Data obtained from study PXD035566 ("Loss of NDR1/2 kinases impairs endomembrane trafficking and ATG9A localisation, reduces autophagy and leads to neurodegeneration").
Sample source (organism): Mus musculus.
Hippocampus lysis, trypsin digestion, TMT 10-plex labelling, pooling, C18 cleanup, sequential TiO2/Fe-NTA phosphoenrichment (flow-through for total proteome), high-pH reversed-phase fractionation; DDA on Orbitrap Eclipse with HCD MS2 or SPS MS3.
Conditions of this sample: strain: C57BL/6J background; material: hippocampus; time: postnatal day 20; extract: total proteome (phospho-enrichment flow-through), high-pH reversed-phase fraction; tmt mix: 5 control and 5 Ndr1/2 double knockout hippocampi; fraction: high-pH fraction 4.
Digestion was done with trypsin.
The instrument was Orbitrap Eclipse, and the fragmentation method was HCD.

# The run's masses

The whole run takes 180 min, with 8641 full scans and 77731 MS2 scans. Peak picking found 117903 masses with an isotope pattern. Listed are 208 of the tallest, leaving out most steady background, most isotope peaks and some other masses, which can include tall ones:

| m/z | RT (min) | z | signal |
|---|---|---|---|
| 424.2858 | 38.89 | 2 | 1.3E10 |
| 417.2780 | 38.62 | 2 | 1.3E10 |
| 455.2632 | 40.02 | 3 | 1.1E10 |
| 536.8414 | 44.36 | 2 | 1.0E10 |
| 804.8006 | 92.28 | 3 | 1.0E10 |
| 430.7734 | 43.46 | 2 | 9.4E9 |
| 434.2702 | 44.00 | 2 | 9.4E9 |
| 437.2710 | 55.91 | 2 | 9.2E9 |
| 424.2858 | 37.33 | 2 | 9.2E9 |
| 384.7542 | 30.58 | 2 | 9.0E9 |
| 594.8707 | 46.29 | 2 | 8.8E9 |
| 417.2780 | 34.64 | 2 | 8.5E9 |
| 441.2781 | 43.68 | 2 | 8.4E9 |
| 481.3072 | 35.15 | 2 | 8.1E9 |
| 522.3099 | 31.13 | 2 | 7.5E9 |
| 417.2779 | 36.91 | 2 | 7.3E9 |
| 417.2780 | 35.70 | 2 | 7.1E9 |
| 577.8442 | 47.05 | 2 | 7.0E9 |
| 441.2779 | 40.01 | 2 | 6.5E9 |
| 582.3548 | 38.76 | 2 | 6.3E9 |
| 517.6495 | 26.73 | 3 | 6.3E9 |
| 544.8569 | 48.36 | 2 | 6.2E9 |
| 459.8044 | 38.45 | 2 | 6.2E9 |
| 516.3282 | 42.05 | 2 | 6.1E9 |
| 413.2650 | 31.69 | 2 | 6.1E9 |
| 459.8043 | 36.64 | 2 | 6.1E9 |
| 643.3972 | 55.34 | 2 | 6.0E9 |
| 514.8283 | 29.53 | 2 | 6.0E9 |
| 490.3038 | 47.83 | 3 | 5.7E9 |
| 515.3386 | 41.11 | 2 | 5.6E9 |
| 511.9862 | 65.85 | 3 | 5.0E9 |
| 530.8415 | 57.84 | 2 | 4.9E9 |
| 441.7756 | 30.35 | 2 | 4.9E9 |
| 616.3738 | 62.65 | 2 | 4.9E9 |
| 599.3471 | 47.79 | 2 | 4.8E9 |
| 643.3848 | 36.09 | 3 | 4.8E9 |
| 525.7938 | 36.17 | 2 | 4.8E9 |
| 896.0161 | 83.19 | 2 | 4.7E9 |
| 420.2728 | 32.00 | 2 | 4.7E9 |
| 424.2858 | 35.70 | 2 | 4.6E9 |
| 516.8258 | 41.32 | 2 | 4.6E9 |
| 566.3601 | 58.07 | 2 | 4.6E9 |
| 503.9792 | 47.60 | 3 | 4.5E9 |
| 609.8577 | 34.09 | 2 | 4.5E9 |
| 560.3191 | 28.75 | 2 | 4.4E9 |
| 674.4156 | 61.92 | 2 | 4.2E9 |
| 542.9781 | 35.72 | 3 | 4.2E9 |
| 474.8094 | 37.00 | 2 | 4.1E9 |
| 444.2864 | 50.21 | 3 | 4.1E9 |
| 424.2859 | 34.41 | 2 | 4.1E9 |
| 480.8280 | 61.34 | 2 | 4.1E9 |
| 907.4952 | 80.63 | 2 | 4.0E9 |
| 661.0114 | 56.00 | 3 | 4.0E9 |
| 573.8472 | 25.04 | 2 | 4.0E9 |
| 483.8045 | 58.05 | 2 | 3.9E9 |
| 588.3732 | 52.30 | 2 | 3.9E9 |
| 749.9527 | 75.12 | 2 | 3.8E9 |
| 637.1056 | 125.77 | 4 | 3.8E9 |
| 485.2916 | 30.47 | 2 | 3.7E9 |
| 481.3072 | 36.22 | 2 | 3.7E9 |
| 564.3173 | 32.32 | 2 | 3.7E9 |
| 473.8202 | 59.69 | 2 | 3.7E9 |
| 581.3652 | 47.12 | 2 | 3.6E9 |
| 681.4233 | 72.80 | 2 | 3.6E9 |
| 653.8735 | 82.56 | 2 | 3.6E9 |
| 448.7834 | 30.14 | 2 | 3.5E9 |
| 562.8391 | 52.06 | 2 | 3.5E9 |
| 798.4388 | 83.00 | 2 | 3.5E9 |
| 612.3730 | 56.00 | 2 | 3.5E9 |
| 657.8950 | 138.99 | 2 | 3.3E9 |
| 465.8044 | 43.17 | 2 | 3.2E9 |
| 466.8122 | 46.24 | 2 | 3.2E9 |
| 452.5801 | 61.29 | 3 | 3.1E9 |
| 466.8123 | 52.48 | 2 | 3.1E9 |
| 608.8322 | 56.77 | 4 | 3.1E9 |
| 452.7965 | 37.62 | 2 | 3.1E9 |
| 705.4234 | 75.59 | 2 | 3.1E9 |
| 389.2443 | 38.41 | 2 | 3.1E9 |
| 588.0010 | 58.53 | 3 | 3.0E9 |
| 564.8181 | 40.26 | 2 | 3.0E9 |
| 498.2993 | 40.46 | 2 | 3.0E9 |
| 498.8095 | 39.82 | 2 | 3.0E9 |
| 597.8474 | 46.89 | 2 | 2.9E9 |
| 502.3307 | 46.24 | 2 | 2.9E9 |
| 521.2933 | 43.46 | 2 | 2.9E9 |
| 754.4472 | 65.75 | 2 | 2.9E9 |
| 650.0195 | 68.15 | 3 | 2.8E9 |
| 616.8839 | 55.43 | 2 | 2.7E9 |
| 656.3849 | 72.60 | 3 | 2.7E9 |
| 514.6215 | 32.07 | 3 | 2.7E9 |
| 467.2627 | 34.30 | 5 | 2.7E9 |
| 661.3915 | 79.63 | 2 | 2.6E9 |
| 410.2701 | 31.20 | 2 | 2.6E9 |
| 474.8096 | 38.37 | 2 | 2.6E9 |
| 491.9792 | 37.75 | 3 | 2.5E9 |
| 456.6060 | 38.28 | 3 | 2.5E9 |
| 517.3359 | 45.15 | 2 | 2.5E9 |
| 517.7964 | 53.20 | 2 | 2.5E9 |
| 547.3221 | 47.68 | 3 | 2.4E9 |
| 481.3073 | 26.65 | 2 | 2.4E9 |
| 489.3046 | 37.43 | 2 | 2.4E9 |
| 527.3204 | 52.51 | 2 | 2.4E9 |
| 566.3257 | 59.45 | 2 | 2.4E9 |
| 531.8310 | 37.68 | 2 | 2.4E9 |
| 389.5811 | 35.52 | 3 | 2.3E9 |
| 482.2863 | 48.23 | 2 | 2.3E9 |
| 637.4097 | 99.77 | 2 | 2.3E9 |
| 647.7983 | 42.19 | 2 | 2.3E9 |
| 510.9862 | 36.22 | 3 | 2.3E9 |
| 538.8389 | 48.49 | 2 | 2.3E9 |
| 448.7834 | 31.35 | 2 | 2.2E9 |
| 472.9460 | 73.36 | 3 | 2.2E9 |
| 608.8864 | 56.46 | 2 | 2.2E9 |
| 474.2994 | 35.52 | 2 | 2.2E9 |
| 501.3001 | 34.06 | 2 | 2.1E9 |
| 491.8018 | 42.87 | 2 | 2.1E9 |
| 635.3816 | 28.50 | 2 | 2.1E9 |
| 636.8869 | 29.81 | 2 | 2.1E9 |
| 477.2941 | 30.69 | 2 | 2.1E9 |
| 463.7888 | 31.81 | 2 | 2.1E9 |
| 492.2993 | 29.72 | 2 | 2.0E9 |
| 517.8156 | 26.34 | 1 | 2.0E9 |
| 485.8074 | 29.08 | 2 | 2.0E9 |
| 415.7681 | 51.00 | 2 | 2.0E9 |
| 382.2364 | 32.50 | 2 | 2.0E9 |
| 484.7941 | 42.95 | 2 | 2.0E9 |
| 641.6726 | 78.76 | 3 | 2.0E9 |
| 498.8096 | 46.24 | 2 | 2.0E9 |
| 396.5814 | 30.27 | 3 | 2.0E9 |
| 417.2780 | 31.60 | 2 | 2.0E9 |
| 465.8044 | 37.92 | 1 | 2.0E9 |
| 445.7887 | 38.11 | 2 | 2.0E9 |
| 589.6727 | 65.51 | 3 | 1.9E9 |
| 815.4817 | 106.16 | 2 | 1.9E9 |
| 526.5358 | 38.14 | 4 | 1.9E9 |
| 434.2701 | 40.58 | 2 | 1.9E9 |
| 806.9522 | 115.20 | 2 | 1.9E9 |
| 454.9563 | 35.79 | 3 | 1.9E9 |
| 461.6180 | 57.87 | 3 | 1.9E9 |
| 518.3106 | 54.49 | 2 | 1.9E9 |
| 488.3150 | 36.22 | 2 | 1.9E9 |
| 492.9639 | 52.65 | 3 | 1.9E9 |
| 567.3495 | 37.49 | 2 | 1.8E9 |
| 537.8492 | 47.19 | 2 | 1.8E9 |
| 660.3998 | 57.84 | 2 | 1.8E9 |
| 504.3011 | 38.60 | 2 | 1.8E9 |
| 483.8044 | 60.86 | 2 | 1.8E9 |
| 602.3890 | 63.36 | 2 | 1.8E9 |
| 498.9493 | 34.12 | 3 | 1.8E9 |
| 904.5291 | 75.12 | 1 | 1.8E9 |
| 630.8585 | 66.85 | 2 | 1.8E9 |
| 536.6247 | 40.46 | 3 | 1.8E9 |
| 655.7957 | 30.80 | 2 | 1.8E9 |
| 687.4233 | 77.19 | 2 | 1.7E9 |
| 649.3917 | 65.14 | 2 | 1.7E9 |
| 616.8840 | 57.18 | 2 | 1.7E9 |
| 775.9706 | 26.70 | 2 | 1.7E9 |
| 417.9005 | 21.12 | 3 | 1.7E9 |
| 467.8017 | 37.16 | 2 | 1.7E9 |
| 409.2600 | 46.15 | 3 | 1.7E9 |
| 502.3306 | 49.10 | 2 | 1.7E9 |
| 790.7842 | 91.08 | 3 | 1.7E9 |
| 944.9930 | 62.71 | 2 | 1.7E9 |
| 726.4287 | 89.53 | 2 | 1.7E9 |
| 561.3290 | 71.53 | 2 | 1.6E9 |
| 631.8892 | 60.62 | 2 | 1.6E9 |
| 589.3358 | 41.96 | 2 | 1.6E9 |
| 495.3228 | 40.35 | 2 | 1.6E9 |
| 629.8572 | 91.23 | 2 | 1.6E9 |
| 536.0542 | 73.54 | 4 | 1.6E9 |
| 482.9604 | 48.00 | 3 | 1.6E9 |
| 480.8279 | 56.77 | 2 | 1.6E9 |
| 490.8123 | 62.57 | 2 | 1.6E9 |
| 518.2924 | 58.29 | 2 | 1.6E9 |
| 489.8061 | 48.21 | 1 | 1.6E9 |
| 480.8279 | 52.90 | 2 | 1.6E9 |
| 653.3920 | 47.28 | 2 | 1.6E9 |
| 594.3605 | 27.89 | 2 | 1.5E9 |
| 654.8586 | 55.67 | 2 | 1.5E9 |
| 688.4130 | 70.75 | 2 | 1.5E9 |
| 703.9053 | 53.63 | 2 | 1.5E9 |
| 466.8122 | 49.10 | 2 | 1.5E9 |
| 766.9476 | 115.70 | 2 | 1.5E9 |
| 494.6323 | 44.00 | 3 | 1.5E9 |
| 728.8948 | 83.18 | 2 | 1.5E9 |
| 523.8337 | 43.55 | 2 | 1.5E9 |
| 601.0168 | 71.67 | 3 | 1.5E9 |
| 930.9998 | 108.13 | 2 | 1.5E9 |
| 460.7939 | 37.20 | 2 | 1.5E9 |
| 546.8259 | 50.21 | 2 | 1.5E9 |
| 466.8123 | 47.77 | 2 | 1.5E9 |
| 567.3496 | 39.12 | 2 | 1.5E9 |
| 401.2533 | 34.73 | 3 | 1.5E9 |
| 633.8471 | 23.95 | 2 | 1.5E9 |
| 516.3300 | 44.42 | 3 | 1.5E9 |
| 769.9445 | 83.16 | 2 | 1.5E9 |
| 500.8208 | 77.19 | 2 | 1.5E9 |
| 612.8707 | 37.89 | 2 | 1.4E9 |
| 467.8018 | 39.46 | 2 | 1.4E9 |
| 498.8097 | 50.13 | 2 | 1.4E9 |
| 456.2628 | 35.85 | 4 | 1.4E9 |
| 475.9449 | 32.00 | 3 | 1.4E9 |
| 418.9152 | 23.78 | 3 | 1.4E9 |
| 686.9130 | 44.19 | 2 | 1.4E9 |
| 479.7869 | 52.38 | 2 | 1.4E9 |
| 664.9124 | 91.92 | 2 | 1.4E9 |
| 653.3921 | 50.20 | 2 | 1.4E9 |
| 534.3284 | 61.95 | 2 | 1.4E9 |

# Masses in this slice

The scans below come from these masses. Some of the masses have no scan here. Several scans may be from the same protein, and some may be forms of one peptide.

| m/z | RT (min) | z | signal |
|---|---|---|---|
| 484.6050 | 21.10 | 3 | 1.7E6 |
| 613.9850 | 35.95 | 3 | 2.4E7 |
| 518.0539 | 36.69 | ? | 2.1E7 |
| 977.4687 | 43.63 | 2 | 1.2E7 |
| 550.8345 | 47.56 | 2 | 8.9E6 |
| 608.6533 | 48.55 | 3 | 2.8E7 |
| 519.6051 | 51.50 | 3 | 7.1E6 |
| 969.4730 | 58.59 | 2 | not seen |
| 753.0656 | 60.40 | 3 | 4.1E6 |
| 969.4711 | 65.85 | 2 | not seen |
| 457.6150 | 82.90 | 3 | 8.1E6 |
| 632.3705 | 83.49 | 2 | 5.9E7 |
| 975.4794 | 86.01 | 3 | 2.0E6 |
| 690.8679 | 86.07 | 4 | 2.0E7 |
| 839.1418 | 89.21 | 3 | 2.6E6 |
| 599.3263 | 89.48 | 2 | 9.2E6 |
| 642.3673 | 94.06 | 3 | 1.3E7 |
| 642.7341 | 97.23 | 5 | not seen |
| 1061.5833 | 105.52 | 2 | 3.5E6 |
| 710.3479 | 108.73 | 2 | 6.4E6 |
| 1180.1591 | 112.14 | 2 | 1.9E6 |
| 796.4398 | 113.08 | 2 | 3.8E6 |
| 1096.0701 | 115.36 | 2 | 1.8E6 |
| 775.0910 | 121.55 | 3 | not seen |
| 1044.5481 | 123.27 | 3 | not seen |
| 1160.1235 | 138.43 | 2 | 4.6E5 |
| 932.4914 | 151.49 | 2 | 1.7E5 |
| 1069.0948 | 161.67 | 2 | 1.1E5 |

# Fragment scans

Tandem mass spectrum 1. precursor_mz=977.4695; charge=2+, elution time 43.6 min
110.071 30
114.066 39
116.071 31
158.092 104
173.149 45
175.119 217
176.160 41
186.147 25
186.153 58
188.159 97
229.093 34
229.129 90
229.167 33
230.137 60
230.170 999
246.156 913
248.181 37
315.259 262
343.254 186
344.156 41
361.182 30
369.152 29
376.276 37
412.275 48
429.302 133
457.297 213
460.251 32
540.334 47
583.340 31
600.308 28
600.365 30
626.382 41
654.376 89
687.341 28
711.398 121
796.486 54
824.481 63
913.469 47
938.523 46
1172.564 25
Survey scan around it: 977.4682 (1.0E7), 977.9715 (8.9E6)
What it could be:
- [TMT6plex]-INM[Oxidation]NGINNSSGM[Oxidation]VDAR [90%]
Marked peaks:
mz,ion
158.09,y1-NH3
175.12,y1
229.09,internal NN
229.13,y2-NH3
230.17,whole tag
246.16,y2
315.26,a1
343.25,b1
344.16,y3-NH3
361.18,y3
429.30,a2
457.30,b2
460.25,y4
540.33,b3-CH4SO
600.31,y6-CH4SO
654.38,b4-CH4SO
687.34,y7-CH4SO
711.40,b5-CH4SO
824.48,b6-CH4SO
938.52,b7-CH4SO
1172.56,y12-CH4SO

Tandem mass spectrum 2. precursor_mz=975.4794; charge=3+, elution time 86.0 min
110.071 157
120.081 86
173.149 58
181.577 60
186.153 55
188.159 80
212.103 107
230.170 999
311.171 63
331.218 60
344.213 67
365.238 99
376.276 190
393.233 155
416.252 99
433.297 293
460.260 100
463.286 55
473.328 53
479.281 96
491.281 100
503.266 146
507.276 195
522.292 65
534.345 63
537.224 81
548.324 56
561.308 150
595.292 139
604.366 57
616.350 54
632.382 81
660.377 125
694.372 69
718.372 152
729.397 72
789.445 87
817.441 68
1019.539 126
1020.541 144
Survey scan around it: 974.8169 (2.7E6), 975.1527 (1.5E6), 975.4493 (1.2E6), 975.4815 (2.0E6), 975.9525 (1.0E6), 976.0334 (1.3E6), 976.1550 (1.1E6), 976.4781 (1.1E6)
What it could be:
- [TMT6plex]-EK[TMT6plex]DPDM[Oxidation]FC[Carbamidomethyl]DPFTSSTTTNK[TMT6plex] [60%]
Marked peaks:
mz,ion
120.08,imm(F)
230.17,whole tag
331.22,a1
376.28,y1
416.25,b3++
522.29,b5++

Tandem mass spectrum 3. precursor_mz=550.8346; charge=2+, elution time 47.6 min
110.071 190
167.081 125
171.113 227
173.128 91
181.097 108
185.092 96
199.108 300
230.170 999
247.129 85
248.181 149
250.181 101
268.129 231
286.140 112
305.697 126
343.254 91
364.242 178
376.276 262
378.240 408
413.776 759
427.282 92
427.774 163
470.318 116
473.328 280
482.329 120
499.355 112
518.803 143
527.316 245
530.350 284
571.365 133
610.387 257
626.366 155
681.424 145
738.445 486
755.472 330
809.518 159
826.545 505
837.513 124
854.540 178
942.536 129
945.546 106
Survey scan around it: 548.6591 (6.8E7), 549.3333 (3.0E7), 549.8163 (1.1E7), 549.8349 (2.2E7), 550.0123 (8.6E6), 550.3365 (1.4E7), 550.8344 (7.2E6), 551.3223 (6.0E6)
What it could be:
- [TMT6plex]-IRQAGVID [95%]
Marked peaks:
mz,ion
230.17,whole tag
247.13,y2
343.25,b1
378.24,b5++
427.77,b6++
482.33,b2-NH3
499.36,b2
610.39,b3-NH3
681.42,b4-NH3
738.45,b5-NH3
755.47,b5
826.55,a6
837.51,b6-NH3
854.54,b6

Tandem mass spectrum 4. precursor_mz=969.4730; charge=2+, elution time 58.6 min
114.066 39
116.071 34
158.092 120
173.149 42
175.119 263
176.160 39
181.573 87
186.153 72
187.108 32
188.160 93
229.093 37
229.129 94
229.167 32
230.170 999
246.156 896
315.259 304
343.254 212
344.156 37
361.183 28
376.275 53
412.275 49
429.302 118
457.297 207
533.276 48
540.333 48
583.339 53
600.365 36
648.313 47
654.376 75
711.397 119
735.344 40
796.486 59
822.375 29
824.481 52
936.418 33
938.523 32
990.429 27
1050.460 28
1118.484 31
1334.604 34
Relative to scan 1, this peptide measures about 15.99 Da lighter. The peaks in common include that scan's b1, b2, y1, y2 and y3.
What it could be:
- [TMT6plex]-INM[Oxidation]NGINNSSGMVDAR [99%]
Marked peaks:
mz,ion
158.09,y1-NH3
175.12,y1
229.09,internal NN
229.13,y2-NH3
230.17,whole tag
246.16,y2
315.26,a1
343.25,b1
344.16,y3-NH3
361.18,y3
429.30,a2
457.30,b2
540.33,b3-CH4SO
648.31,y6
654.38,b4-CH4SO
711.40,b5-CH4SO
735.34,y7
822.38,y8
824.48,b6-CH4SO
936.42,y9
938.52,b7-CH4SO
1050.46,y10
1334.60,y13

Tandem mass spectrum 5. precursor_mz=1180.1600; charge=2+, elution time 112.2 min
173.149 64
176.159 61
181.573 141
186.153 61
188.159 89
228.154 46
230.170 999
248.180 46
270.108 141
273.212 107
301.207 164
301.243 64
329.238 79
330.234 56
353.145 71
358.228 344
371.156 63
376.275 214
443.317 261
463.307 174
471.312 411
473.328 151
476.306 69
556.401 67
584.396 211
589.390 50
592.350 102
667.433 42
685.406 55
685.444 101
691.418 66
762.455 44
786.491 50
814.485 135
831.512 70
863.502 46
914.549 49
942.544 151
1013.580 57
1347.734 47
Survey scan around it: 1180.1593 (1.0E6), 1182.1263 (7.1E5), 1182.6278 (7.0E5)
What it could be:
- [TMT6plex]-AGLLTEQAPGDTLTAVESK[TMT6plex] [99%]
Marked peaks:
mz,ion
230.17,whole tag
270.11,internal PGD
273.21,a1
301.21,b1
330.23,a2
358.23,b2
371.16,internal PGDT
376.28,y1
443.32,a3
463.31,y2
471.31,b3
556.40,a4
584.40,b4
592.35,y3
667.43,b5-H2O
685.44,b5
691.42,y4
762.46,y5
786.49,a6
814.49,b6
863.50,y6
914.55,a7
942.54,b7
1013.58,b8

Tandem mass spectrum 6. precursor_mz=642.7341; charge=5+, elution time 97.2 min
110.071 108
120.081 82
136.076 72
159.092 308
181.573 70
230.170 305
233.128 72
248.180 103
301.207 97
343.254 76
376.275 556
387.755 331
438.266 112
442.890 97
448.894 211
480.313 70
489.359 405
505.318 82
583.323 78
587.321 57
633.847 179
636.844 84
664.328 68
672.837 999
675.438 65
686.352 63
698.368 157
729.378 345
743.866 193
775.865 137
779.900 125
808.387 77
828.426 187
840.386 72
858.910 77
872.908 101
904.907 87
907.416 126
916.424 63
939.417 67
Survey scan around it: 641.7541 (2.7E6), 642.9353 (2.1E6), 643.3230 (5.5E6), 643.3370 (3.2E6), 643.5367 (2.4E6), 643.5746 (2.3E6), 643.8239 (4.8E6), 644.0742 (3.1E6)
What it could be:
- [TMT6plex]-AHTC[Carbamidomethyl]FNRLDLPPYETFEDLREK[TMT6plex] [99%]
Marked peaks:
mz,ion
110.07,imm(H)
120.08,imm(F)
136.08,imm(Y)
230.17,whole tag
301.21,b1
376.28,y1
387.76,y4++
438.27,b2
448.89,b9+++
505.32,y2
583.32,y7++
633.85,y8++
664.33,b9-NH3++
672.84,b9++
698.37,y9++
729.38,b10++
779.90,y10++
828.43,y11++

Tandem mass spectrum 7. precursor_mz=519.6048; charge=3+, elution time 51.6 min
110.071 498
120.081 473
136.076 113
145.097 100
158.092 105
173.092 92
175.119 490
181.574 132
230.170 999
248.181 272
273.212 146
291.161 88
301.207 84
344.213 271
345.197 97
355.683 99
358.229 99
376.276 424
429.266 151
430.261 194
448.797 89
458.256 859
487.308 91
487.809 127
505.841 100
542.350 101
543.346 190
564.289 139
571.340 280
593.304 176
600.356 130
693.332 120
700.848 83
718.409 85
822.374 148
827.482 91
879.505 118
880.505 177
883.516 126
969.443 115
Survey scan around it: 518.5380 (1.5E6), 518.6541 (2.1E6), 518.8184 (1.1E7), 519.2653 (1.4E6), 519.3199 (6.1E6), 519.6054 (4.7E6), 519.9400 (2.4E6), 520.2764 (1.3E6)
What it could be:
- [TMT6plex]-NNIFEESYRR [99%]
Marked peaks:
mz,ion
120.08,imm(F)
136.08,imm(Y)
158.09,y1-NH3
175.12,y1
230.17,whole tag
291.16,y4++
344.21,b1
355.68,y5++
430.26,a2
458.26,b2
543.35,a3
564.29,y4-NH3
571.34,b3
693.33,y5-NH3
718.41,b4
822.37,y6-NH3
969.44,y7-NH3

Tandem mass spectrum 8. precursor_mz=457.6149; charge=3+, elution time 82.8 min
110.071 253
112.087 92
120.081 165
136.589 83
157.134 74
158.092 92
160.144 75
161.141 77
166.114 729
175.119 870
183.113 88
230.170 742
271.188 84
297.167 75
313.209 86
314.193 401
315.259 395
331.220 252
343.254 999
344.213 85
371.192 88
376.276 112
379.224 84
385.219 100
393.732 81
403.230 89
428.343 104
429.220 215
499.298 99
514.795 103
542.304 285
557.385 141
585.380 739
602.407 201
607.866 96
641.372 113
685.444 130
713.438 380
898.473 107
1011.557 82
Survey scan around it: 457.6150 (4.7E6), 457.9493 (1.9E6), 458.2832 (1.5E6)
What it could be:
- [TMT6plex]-IIEQVLDRR [99%]
Marked peaks:
mz,ion
112.09,imm(R-NH3)
158.09,y1-NH3
166.11,y2++
175.12,y1
230.17,whole tag
313.21,y2-H2O
314.19,y2-NH3
315.26,a1
331.22,y2
343.25,b1
371.19,internal IEQ
385.22,y6-NH3++
393.73,y6++
428.34,a2
429.22,y3-NH3
514.80,y8++
542.30,y4-NH3
557.39,a3
585.38,b3
641.37,y5-NH3
685.44,a4
713.44,b4
898.47,y7-NH3
1011.56,y8-NH3

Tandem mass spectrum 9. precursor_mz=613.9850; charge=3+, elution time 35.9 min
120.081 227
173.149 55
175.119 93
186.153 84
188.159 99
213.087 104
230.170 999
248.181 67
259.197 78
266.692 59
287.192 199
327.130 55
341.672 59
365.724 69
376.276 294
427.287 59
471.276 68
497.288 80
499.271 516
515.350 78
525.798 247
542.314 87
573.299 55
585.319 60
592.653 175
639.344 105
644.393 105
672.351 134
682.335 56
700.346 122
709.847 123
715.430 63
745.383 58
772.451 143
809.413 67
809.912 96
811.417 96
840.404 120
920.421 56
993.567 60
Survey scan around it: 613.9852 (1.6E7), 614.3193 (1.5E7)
What it could be:
- [TMT6plex]-GPDNSM[Oxidation]GFGAERK[TMT6plex] [99%]
Marked peaks:
mz,ion
120.08,imm(F)
230.17,whole tag
259.20,a1
266.69,y2++
287.19,b1
327.13,internal PDN
376.28,y1
471.28,a3
497.29,y7++
499.27,b3
515.35,y2-NH3
592.65,precursor-CH4SO+++
644.39,y3-NH3
672.35,a5
682.34,b5-H2O
700.35,b5
715.43,y4-NH3
772.45,y5-NH3
840.40,b7-CH4SO
993.57,y7

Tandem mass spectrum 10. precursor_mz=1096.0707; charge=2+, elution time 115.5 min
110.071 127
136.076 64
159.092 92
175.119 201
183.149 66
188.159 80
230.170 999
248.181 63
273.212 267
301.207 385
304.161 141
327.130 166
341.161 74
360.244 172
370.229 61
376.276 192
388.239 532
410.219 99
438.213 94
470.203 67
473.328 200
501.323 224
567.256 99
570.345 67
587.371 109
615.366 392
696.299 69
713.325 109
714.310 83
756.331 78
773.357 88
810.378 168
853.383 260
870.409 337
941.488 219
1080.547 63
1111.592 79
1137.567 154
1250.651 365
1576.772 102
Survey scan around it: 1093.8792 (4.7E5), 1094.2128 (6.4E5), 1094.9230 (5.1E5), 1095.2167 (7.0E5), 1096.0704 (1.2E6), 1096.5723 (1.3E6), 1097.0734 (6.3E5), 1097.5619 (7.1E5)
What it could be:
- [TMT6plex]-ASLNPNDLGPLPPGWEER [99%]
Marked peaks:
mz,ion
159.09,imm(W)
175.12,y1
230.17,whole tag
273.21,a1
301.21,b1
304.16,y2
327.13,internal PND
341.16,internal PGW
360.24,a2
370.23,b2-H2O
388.24,b2
438.21,internal PPGW
470.20,internal PGWE
473.33,a3
501.32,b3
567.26,internal PPGWE
587.37,a4
615.37,b4
696.30,internal PPGWEE
756.33,y6-NH3
773.36,y6
853.38,y7-NH3
870.41,y7
941.49,b7
1080.55,y9
1111.59,b9
1137.57,y10
1250.65,y11
1576.77,y14

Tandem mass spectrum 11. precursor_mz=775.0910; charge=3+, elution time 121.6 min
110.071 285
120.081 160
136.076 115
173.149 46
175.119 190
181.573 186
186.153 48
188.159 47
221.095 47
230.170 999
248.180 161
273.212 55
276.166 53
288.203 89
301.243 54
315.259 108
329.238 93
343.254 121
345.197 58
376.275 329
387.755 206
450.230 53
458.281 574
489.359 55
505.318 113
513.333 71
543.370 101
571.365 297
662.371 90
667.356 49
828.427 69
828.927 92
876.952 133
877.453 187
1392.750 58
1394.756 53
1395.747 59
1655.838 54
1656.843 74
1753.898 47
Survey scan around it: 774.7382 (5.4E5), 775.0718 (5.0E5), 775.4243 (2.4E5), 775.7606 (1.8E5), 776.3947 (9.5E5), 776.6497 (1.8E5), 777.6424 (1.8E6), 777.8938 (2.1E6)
Compared with scan 6, this peptide measures about 886.38 Da lighter. Recurring here: scan 6's y1, y2, y4++ and y11++.
What it could be:
- [TMT6plex]-LDLPPYETFEDLREK[TMT6plex] [99%]
Marked peaks:
mz,ion
120.08,imm(F)
136.08,imm(Y)
230.17,whole tag
315.26,a1
343.25,b1
376.28,y1
387.76,y4++
458.28,b2
505.32,y2
543.37,a3
571.37,b3
828.43,y11++
828.93,y11++ isotope
876.95,y12++
877.45,y12++ isotope
1655.84,y11
1656.84,y11 isotope

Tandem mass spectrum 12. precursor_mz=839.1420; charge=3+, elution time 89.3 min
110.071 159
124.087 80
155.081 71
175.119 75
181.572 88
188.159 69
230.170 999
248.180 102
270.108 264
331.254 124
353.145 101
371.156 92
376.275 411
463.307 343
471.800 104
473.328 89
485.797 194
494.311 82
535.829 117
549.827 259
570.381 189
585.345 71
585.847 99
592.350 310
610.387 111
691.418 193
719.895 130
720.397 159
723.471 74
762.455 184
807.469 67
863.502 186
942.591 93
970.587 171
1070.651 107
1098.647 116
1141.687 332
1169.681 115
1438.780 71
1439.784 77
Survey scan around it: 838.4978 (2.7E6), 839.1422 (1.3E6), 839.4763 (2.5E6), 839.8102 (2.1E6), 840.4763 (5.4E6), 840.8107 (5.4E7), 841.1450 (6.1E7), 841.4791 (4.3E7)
Against scan 5, the neutral mass is about 156.10 Da heavier. Shared peaks include scan 5's y1, y2, y3, y4, y5 and y6. Moved by the same mass: scan 5's b6 to 970.59 (b7 here), b7 to 1098.65 (b8 here), b8 to 1169.68 (b9 here).
What it could be:
- [TMT6plex]-RAGLLTEQAPGDTLTAVESK[TMT6plex] [99%]
Marked peaks:
mz,ion
155.08,internal PG
230.17,whole tag
270.11,internal PGD
371.16,internal PGDT
376.28,y1
463.31,y2
485.80,b7++
549.83,b8++
585.35,b9++
585.85,b9++ isotope
592.35,y3
610.39,b4-NH3
691.42,y4
719.90,b12++
720.40,b12++ isotope
723.47,b5-NH3
762.46,y5
863.50,y6
942.59,a7
970.59,b7
1070.65,a8
1098.65,b8
1141.69,a9
1169.68,b9
1438.78,b12
1439.78,b12 isotope

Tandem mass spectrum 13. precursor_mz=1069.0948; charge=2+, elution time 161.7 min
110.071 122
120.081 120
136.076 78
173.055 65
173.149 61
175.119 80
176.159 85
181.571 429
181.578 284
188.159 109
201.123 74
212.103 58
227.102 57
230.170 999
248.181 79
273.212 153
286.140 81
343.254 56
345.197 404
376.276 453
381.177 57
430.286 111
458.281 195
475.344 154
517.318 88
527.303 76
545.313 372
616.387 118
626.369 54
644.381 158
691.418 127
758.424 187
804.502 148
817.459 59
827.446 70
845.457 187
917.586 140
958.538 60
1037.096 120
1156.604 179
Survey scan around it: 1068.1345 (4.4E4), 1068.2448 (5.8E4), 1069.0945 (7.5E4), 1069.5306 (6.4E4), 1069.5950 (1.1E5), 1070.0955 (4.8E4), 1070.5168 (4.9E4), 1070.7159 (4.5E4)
What it could be:
- [TMT6plex]-DLSVNSLM[Oxidation]DILSEVK[TMT6plex] [99%]
Marked peaks:
mz,ion
201.12,internal LS
230.17,whole tag
345.20,b1
376.28,y1
430.29,a2
458.28,b2
475.34,y2
517.32,a3
527.30,b3-H2O
545.31,b3
616.39,a4
626.37,b4-H2O
644.38,b4
691.42,y4
758.42,b5
804.50,y5
817.46,a6
827.45,b6-H2O
845.46,b6
917.59,y6
958.54,b7
1037.10,precursor-CH4SO++
1156.60,b9-CH4SO

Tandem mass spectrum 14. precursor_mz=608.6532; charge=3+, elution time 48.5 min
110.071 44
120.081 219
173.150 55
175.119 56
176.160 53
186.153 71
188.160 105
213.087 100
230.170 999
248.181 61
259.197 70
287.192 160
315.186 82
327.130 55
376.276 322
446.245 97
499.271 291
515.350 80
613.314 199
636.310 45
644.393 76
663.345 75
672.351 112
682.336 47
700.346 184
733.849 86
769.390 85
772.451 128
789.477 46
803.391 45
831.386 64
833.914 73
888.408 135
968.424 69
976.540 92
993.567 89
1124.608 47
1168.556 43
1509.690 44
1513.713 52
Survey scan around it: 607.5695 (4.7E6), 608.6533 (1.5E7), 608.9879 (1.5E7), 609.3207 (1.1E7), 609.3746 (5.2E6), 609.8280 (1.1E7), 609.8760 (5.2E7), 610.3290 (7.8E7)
Compared with scan 9, this peptide measures about 16.00 Da lighter. The peaks in common include that scan's b1, b3, b5, y1 and y7.
What it could be:
- [TMT6plex]-GPDNSMGFGAERK[TMT6plex] [99%]
Marked peaks:
mz,ion
120.08,imm(F)
213.09,internal PD
230.17,whole tag
259.20,a1
287.19,b1
327.13,internal PDN
376.28,y1
499.27,b3
515.35,y2-NH3
613.31,b4
644.39,y3-NH3
663.35,y10++
672.35,a5
682.34,b5-H2O
700.35,b5
769.39,y12++
772.45,y5-NH3
789.48,y5
803.39,a6
831.39,b6
888.41,b7
976.54,y7-NH3
993.57,y7
1124.61,y8

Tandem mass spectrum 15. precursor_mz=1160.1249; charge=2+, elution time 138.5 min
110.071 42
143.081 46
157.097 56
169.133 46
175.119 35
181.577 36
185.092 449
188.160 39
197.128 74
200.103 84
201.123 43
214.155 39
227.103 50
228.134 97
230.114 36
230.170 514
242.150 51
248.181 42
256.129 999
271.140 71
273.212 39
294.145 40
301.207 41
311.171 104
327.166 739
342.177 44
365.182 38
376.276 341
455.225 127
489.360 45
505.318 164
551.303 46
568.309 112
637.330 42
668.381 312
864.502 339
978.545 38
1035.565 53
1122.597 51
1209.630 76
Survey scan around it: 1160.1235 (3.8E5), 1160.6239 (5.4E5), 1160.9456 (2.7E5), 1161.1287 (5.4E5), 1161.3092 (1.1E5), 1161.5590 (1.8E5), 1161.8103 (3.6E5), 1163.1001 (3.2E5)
What it could be:
- [Acetyl]-AAAAQLSLTQLSSGNPVYEK[TMT6plex] [99%]
Marked peaks:
mz,ion
143.08,internal AA
157.10,a2
169.13,internal PV-CO
185.09,b2
197.13,internal PV
200.10,internal AQ
201.12,internal LS
214.16,internal QL-CO
228.13,a3
230.11,internal TQ
230.17,whole tag
242.15,internal QL
256.13,b3
271.14,internal AAQ
311.17,internal NPV
327.17,b4
342.18,internal AAAQ
376.28,y1
455.23,b5
505.32,y2
568.31,b6
637.33,b7-H2O
668.38,y3
864.50,y5
978.55,y6
1035.57,y7
1122.60,y8
1209.63,y9

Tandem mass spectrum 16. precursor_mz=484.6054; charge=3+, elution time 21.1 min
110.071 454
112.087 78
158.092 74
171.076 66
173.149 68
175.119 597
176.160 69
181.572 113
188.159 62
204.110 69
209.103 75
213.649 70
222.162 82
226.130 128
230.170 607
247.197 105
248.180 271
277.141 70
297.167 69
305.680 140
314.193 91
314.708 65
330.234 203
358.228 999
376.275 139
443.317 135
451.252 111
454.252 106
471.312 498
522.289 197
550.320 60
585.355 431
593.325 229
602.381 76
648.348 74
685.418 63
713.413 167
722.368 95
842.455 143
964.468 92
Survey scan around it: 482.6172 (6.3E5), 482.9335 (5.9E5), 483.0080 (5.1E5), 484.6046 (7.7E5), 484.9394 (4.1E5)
What it could be:
- [TMT6plex]-QINQEAAHRR [99%]
Marked peaks:
mz,ion
110.07,imm(H)
112.09,imm(R-NH3)
158.09,y1-NH3
175.12,y1
209.10,internal AH
226.13,y3-NH3++
230.17,whole tag
297.17,y5-NH3++
305.68,y5++
314.19,y2-NH3
330.23,a1
358.23,b1
443.32,a2
451.25,y3-NH3
471.31,b2
522.29,y4-NH3
585.36,b3
593.33,y5-NH3
685.42,a4
713.41,b4
722.37,y6-NH3
842.46,b5
964.47,y8-NH3

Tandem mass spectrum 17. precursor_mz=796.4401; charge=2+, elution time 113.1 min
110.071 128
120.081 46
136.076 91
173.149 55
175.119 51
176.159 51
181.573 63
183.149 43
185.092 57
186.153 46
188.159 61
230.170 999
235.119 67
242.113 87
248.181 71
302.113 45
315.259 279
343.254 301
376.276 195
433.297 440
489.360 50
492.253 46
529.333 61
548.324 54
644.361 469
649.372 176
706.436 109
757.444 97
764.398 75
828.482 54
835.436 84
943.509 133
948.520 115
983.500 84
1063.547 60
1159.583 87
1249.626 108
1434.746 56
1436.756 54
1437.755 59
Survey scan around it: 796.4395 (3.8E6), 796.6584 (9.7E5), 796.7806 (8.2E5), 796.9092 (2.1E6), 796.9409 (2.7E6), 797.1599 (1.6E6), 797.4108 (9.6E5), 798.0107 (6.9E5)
What it could be:
- [TMT6plex]-IWDLADTDGK[TMT6plex] [99%]
Marked peaks:
mz,ion
230.17,whole tag
302.11,internal WD
315.26,a1
343.25,b1
376.28,y1
433.30,y2
529.33,b2
548.32,y3
644.36,b3
649.37,y4
757.44,b4
764.40,y5
828.48,b5
835.44,y6
943.51,b6
948.52,y7
1063.55,y8
1159.58,b8
1249.63,y9

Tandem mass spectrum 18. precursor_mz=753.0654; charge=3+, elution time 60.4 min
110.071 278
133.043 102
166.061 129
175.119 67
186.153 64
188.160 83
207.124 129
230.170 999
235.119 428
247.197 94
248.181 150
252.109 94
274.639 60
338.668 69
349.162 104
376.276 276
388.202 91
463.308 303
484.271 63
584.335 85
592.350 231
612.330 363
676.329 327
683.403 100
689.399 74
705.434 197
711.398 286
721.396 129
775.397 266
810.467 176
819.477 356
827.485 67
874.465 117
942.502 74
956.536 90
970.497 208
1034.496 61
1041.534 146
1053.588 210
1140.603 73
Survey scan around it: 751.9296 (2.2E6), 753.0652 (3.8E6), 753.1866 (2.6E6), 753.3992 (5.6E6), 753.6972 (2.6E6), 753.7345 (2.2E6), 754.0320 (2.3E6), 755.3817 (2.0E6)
What it could be:
- [TMT6plex]-M[Oxidation]NGQVVC[Carbamidomethyl]AVPHNLESK[TMT6plex] [99%]
Marked peaks:
mz,ion
110.07,imm(H)
133.04,imm(C(cam))
230.17,whole tag
349.16,internal PHN
376.28,y1
463.31,y2
484.27,b3-CH4SO
592.35,y3
612.33,b4-CH4SO
676.33,b4
705.43,y4
711.40,b5-CH4SO
775.40,b5
810.47,b6-CH4SO
819.48,y5
874.47,b6
956.54,y6
970.50,b7-CH4SO
1034.50,b7
1041.53,b8-CH4SO
1053.59,y7
1140.60,b9-CH4SO

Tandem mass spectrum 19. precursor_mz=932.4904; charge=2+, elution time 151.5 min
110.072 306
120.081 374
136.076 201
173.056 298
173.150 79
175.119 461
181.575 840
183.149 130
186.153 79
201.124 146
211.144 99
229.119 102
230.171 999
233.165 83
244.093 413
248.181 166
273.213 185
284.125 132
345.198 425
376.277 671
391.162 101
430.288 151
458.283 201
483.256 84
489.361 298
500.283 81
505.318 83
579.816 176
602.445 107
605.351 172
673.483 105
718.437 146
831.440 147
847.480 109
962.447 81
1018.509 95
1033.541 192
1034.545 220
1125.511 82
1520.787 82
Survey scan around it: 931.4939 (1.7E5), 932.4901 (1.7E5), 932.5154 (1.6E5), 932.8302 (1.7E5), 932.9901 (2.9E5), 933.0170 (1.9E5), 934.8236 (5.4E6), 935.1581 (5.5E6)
What it could be:
- [TMT6plex]-DLFIEADLMSPLDR [99%]
Marked peaks:
mz,ion
120.08,imm(F)
175.12,y1
230.17,whole tag
345.20,b1
430.29,a2
458.28,b2
483.26,y4-NH3
500.28,y4
605.35,b3
718.44,b4
831.44,y7
847.48,b5
1033.54,b7
1034.55,b7 isotope

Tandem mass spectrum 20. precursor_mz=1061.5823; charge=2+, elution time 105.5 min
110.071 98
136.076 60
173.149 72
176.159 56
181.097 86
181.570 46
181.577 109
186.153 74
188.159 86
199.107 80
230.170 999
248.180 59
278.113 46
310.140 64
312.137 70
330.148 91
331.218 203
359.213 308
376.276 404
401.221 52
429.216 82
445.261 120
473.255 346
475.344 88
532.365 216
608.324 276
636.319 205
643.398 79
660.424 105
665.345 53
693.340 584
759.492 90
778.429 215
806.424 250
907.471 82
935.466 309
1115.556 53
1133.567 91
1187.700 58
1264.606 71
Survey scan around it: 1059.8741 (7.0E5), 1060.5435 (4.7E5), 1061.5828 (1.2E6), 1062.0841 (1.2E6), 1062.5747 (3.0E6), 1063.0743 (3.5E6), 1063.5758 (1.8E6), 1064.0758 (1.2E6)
What it could be:
- [TMT6plex]-ENYGIEPTMVVQGVK[TMT6plex] [99%]
Marked peaks:
mz,ion
136.08,imm(Y)
181.10,internal PT-H2O
199.11,internal PT
230.17,whole tag
278.11,internal NY
312.14,internal PTM-H2O
330.15,internal PTM
331.22,a1
359.21,b1
376.28,y1
429.22,internal PTMV
445.26,a2
473.26,b2
475.34,y2
532.37,y3
608.32,a3
636.32,b3
643.40,y4-NH3
660.42,y4
665.35,a4
693.34,b4
759.49,y5
778.43,a5
806.42,b5
907.47,a6
935.47,b6
1115.56,b8-H2O
1133.57,b8
1187.70,y9
1264.61,b9

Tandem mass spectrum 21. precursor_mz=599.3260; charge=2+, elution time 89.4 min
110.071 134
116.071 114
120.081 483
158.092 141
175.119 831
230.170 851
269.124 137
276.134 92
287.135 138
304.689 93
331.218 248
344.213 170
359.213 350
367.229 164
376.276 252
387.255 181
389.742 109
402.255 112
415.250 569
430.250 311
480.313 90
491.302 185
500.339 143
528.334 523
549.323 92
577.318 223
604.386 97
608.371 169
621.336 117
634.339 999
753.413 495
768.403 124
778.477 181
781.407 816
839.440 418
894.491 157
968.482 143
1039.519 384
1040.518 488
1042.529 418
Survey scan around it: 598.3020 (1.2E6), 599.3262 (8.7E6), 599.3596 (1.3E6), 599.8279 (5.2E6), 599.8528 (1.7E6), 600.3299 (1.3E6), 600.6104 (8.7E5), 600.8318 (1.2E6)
What it could be:
- [TMT6plex]-EAFGFIER [99%]
Marked peaks:
mz,ion
120.08,imm(F)
158.09,y1-NH3
175.12,y1
230.17,whole tag
276.13,internal AFG
287.14,y2-NH3
331.22,a1
359.21,b1
402.26,a2
430.25,b2
549.32,a3
577.32,b3
621.34,y5
634.34,b4
753.41,a5
768.40,y6
781.41,b5
839.44,y7
894.49,b6

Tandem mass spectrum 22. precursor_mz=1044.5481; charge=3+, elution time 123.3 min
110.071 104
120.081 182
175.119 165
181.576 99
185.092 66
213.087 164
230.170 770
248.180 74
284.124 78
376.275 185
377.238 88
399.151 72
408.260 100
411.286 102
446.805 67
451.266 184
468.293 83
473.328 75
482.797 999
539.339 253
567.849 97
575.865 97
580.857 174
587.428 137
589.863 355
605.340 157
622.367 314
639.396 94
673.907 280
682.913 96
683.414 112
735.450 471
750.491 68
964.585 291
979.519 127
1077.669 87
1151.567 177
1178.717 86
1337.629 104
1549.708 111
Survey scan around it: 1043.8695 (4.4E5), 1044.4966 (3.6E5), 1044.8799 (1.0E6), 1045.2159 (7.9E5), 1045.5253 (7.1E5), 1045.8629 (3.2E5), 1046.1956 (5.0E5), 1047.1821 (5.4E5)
What it could be:
- [TMT6plex]-K[TMT6plex]YVDLTVSFAPDADGDEDLPGPPVR [99%]
Marked peaks:
mz,ion
120.08,imm(F)
175.12,y1
185.09,internal PD-CO
213.09,internal PD
230.17,whole tag
284.12,internal APD
399.15,internal PDAD
451.27,y4-NH3
468.29,y4
482.80,b4++
539.34,b5++
580.86,b6-H2O++
587.43,b1
589.86,b6++
605.34,y6-NH3
622.37,y6
639.40,b7++
673.91,b8-H2O++
682.91,b8++
683.41,b8++ isotope
735.45,y7
750.49,b2
964.59,b4
979.52,y9
1077.67,b5
1151.57,y11
1178.72,b6
1337.63,y13
1549.71,y15

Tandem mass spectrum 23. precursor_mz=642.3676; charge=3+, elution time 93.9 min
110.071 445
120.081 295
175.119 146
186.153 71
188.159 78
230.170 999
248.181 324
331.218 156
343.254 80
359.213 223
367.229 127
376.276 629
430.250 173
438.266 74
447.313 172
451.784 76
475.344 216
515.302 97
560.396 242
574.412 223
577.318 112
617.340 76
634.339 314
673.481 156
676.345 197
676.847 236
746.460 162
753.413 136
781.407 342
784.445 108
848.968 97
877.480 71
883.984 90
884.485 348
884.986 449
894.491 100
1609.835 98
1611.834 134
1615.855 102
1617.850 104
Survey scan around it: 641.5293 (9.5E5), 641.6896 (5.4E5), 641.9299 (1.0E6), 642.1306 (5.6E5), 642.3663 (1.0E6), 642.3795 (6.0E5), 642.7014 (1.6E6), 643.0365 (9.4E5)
Relative to scan 21, this peptide measures about 727.44 Da heavier. Recurring here: that scan's b1, b2, b3, b4, b5 and b6.
What it could be:
- [TMT6plex]-EAFGFIERGDVVK[TMT6plex] [99%]
Marked peaks:
mz,ion
120.08,imm(F)
230.17,whole tag
331.22,a1
359.21,b1
376.28,y1
430.25,b2
451.78,y6++
475.34,y2
574.41,y3
577.32,b3
634.34,b4
676.35,b10++
676.85,b10++ isotope
746.46,y5
753.41,a5
781.41,b5
894.49,b6

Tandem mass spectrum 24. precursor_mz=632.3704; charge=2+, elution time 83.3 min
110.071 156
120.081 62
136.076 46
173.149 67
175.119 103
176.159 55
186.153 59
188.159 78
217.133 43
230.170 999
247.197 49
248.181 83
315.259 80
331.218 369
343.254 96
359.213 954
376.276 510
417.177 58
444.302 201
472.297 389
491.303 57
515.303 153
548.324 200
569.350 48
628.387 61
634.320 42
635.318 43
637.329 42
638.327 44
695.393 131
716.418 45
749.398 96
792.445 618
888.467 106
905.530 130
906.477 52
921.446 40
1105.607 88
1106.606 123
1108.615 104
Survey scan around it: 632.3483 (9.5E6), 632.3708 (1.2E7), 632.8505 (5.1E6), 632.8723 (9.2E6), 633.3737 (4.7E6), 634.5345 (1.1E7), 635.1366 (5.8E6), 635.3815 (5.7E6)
What it could be:
- [TMT6plex]-ELPFGDK[TMT6plex] [99%]
Marked peaks:
mz,ion
120.08,imm(F)
230.17,whole tag
331.22,a1
359.21,b1
376.28,y1
417.18,internal PFGD
444.30,a2
472.30,b2
491.30,y2
548.32,y3
569.35,b3
695.39,y4
716.42,b4
792.45,y5
888.47,b6
905.53,y6

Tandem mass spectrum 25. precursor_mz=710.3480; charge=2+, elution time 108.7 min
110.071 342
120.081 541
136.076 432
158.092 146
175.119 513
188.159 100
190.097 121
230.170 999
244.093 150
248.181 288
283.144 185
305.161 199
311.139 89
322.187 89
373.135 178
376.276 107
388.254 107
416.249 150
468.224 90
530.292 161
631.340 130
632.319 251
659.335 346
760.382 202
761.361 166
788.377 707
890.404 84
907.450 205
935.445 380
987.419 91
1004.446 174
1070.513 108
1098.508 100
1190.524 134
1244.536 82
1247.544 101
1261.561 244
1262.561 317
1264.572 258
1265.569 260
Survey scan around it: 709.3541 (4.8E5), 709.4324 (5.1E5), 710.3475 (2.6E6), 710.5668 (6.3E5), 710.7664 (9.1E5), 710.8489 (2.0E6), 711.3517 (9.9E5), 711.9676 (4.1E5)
What it could be:
- [TMT6plex]-WNEEFYFR [99%]
Marked peaks:
mz,ion
120.08,imm(F)
136.08,imm(Y)
158.09,y1-NH3
175.12,y1
230.17,whole tag
244.09,internal NE
283.14,internal FY-CO
305.16,y2-NH3
311.14,internal FY
322.19,y2
373.14,internal NEE
388.25,a1
416.25,b1
468.22,y3-NH3
530.29,b2
631.34,a3
632.32,y4
659.34,b3
760.38,a4
761.36,y5
788.38,b4
890.40,y6
907.45,a5
935.45,b5
987.42,y7-NH3
1004.45,y7
1070.51,a6
1098.51,b6

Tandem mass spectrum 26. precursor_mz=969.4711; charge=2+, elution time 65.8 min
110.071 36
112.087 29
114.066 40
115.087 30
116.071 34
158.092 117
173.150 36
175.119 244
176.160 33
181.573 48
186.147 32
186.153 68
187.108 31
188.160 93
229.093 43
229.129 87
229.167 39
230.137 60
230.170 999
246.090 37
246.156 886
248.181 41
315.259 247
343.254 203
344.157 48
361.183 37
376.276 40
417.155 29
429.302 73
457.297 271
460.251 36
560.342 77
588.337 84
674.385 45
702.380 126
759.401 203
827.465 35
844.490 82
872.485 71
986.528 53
The same precursor as scan 4, but 7 min later. A modification may sit on another residue here, which would move the fragments between the two sites. The peaks in common include that scan's b1, b2, y1, y2 and y3.
What it could be:
- [TMT6plex]-INMNGINNSSGM[Oxidation]VDAR [99%]
Marked peaks:
mz,ion
112.09,imm(R-NH3)
158.09,y1-NH3
175.12,y1
229.09,internal NN
229.13,y2-NH3
230.17,whole tag
246.09,internal NM
246.16,y2
315.26,a1
343.25,b1
344.16,y3-NH3
361.18,y3
417.16,internal NMNG
429.30,a2
457.30,b2
460.25,y4
560.34,a3
588.34,b3
674.39,a4
702.38,b4
759.40,b5
844.49,a6
872.49,b6
986.53,b7

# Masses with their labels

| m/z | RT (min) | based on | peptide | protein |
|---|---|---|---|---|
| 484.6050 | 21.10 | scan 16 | [TMT6plex]-QINQEAAHRR | Nedd4l |
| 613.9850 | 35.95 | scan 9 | [TMT6plex]-GPDNSM[Oxidation]GFGAERK[TMT6plex] | Csde1 |
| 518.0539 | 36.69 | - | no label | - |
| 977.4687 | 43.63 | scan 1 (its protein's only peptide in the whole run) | [TMT6plex]-INM[Oxidation]NGINNSSGM[Oxidation]VDAR | Ube2v2 (rests on one peptide) |
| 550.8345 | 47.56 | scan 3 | [TMT6plex]-IRQAGVID | Csde1 |
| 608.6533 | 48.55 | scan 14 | [TMT6plex]-GPDNSMGFGAERK[TMT6plex] | Csde1 |
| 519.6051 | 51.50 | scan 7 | [TMT6plex]-NNIFEESYRR | Nedd4l |
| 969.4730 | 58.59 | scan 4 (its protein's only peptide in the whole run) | [TMT6plex]-INM[Oxidation]NGINNSSGMVDAR | Ube2v2 (rests on one peptide) |
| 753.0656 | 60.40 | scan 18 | [TMT6plex]-M[Oxidation]NGQVVC[Carbamidomethyl]AVPHNLESK[TMT6plex] | Csde1 |
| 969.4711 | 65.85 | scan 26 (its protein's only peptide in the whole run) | [TMT6plex]-INMNGINNSSGM[Oxidation]VDAR | Ube2v2 (rests on one peptide) |
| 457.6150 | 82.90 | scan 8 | [TMT6plex]-IIEQVLDRR | Vps33b |
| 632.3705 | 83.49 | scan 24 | [TMT6plex]-ELPFGDK[TMT6plex] | Csde1 |
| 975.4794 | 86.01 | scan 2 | [TMT6plex]-EK[TMT6plex]DPDM[Oxidation]FC[Carbamidomethyl]DPFTSSTTTNK[TMT6plex] (uncertain) | Eps15, if the peptide is right |
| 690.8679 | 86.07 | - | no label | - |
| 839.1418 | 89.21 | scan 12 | [TMT6plex]-RAGLLTEQAPGDTLTAVESK[TMT6plex] | Vps33b |
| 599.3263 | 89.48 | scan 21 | [TMT6plex]-EAFGFIER | Csde1 |
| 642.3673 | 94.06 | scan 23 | [TMT6plex]-EAFGFIERGDVVK[TMT6plex] | Csde1 |
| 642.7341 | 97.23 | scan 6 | [TMT6plex]-AHTC[Carbamidomethyl]FNRLDLPPYETFEDLREK[TMT6plex] | Nedd4l |
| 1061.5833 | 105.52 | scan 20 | [TMT6plex]-ENYGIEPTMVVQGVK[TMT6plex] | Uba6 |
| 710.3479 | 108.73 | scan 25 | [TMT6plex]-WNEEFYFR | Nedd4l |
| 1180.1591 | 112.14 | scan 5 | [TMT6plex]-AGLLTEQAPGDTLTAVESK[TMT6plex] | Vps33b |
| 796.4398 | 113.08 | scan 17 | [TMT6plex]-IWDLADTDGK[TMT6plex] | Eps15 |
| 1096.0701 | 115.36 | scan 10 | [TMT6plex]-ASLNPNDLGPLPPGWEER | Nedd4l |
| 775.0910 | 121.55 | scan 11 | [TMT6plex]-LDLPPYETFEDLREK[TMT6plex] | Nedd4l |
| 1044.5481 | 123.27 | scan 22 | [TMT6plex]-K[TMT6plex]YVDLTVSFAPDADGDEDLPGPPVR | Uba6 |
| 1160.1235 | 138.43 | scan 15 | [Acetyl]-AAAAQLSLTQLSSGNPVYEK[TMT6plex] | Eps15 |
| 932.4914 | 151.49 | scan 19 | [TMT6plex]-DLFIEADLMSPLDR | Vps33b |
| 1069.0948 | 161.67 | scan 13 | [TMT6plex]-DLSVNSLM[Oxidation]DILSEVK[TMT6plex] | Uba6 |

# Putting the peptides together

- Scans 3, 9, 14, 18, 21, 23 and 24: 6 peptides of Cold shock domain-containing protein E1 (Csde1, Q91W50). These scans cover residues 100-115, 195-207, 296-302 and 778-798 of its 798 residues.
- Scans 5, 8, 12 and 19: 4 peptides of Vacuolar protein sorting-associated protein 33B (Vps33b, P59016). These scans cover residues 38-51, 439-458 and 524-532 of its 617 residues.
- Scans 6, 7, 10, 11, 16 and 25: 6 peptides of E3 ubiquitin-protein ligase NEDD4-like (Nedd4l, Q8CFI0). These scans cover residues 102-109, 267-276, 569-586, 654-663 and 968-989 of its 1004 residues.
- Scans 13, 20 and 22: 3 peptides of Ubiquitin-like modifier-activating enzyme 6 (Uba6, Q8C7R4). These scans cover residues 777-791, 977-991 and 1020-1044 of its 1053 residues.
- Scans 15 and 17: 2 peptides of Epidermal growth factor receptor substrate 15 (Eps15, P42567). These scans cover residues 2-21 and 56-65 of its 897 residues. Scan 2 may belong here too.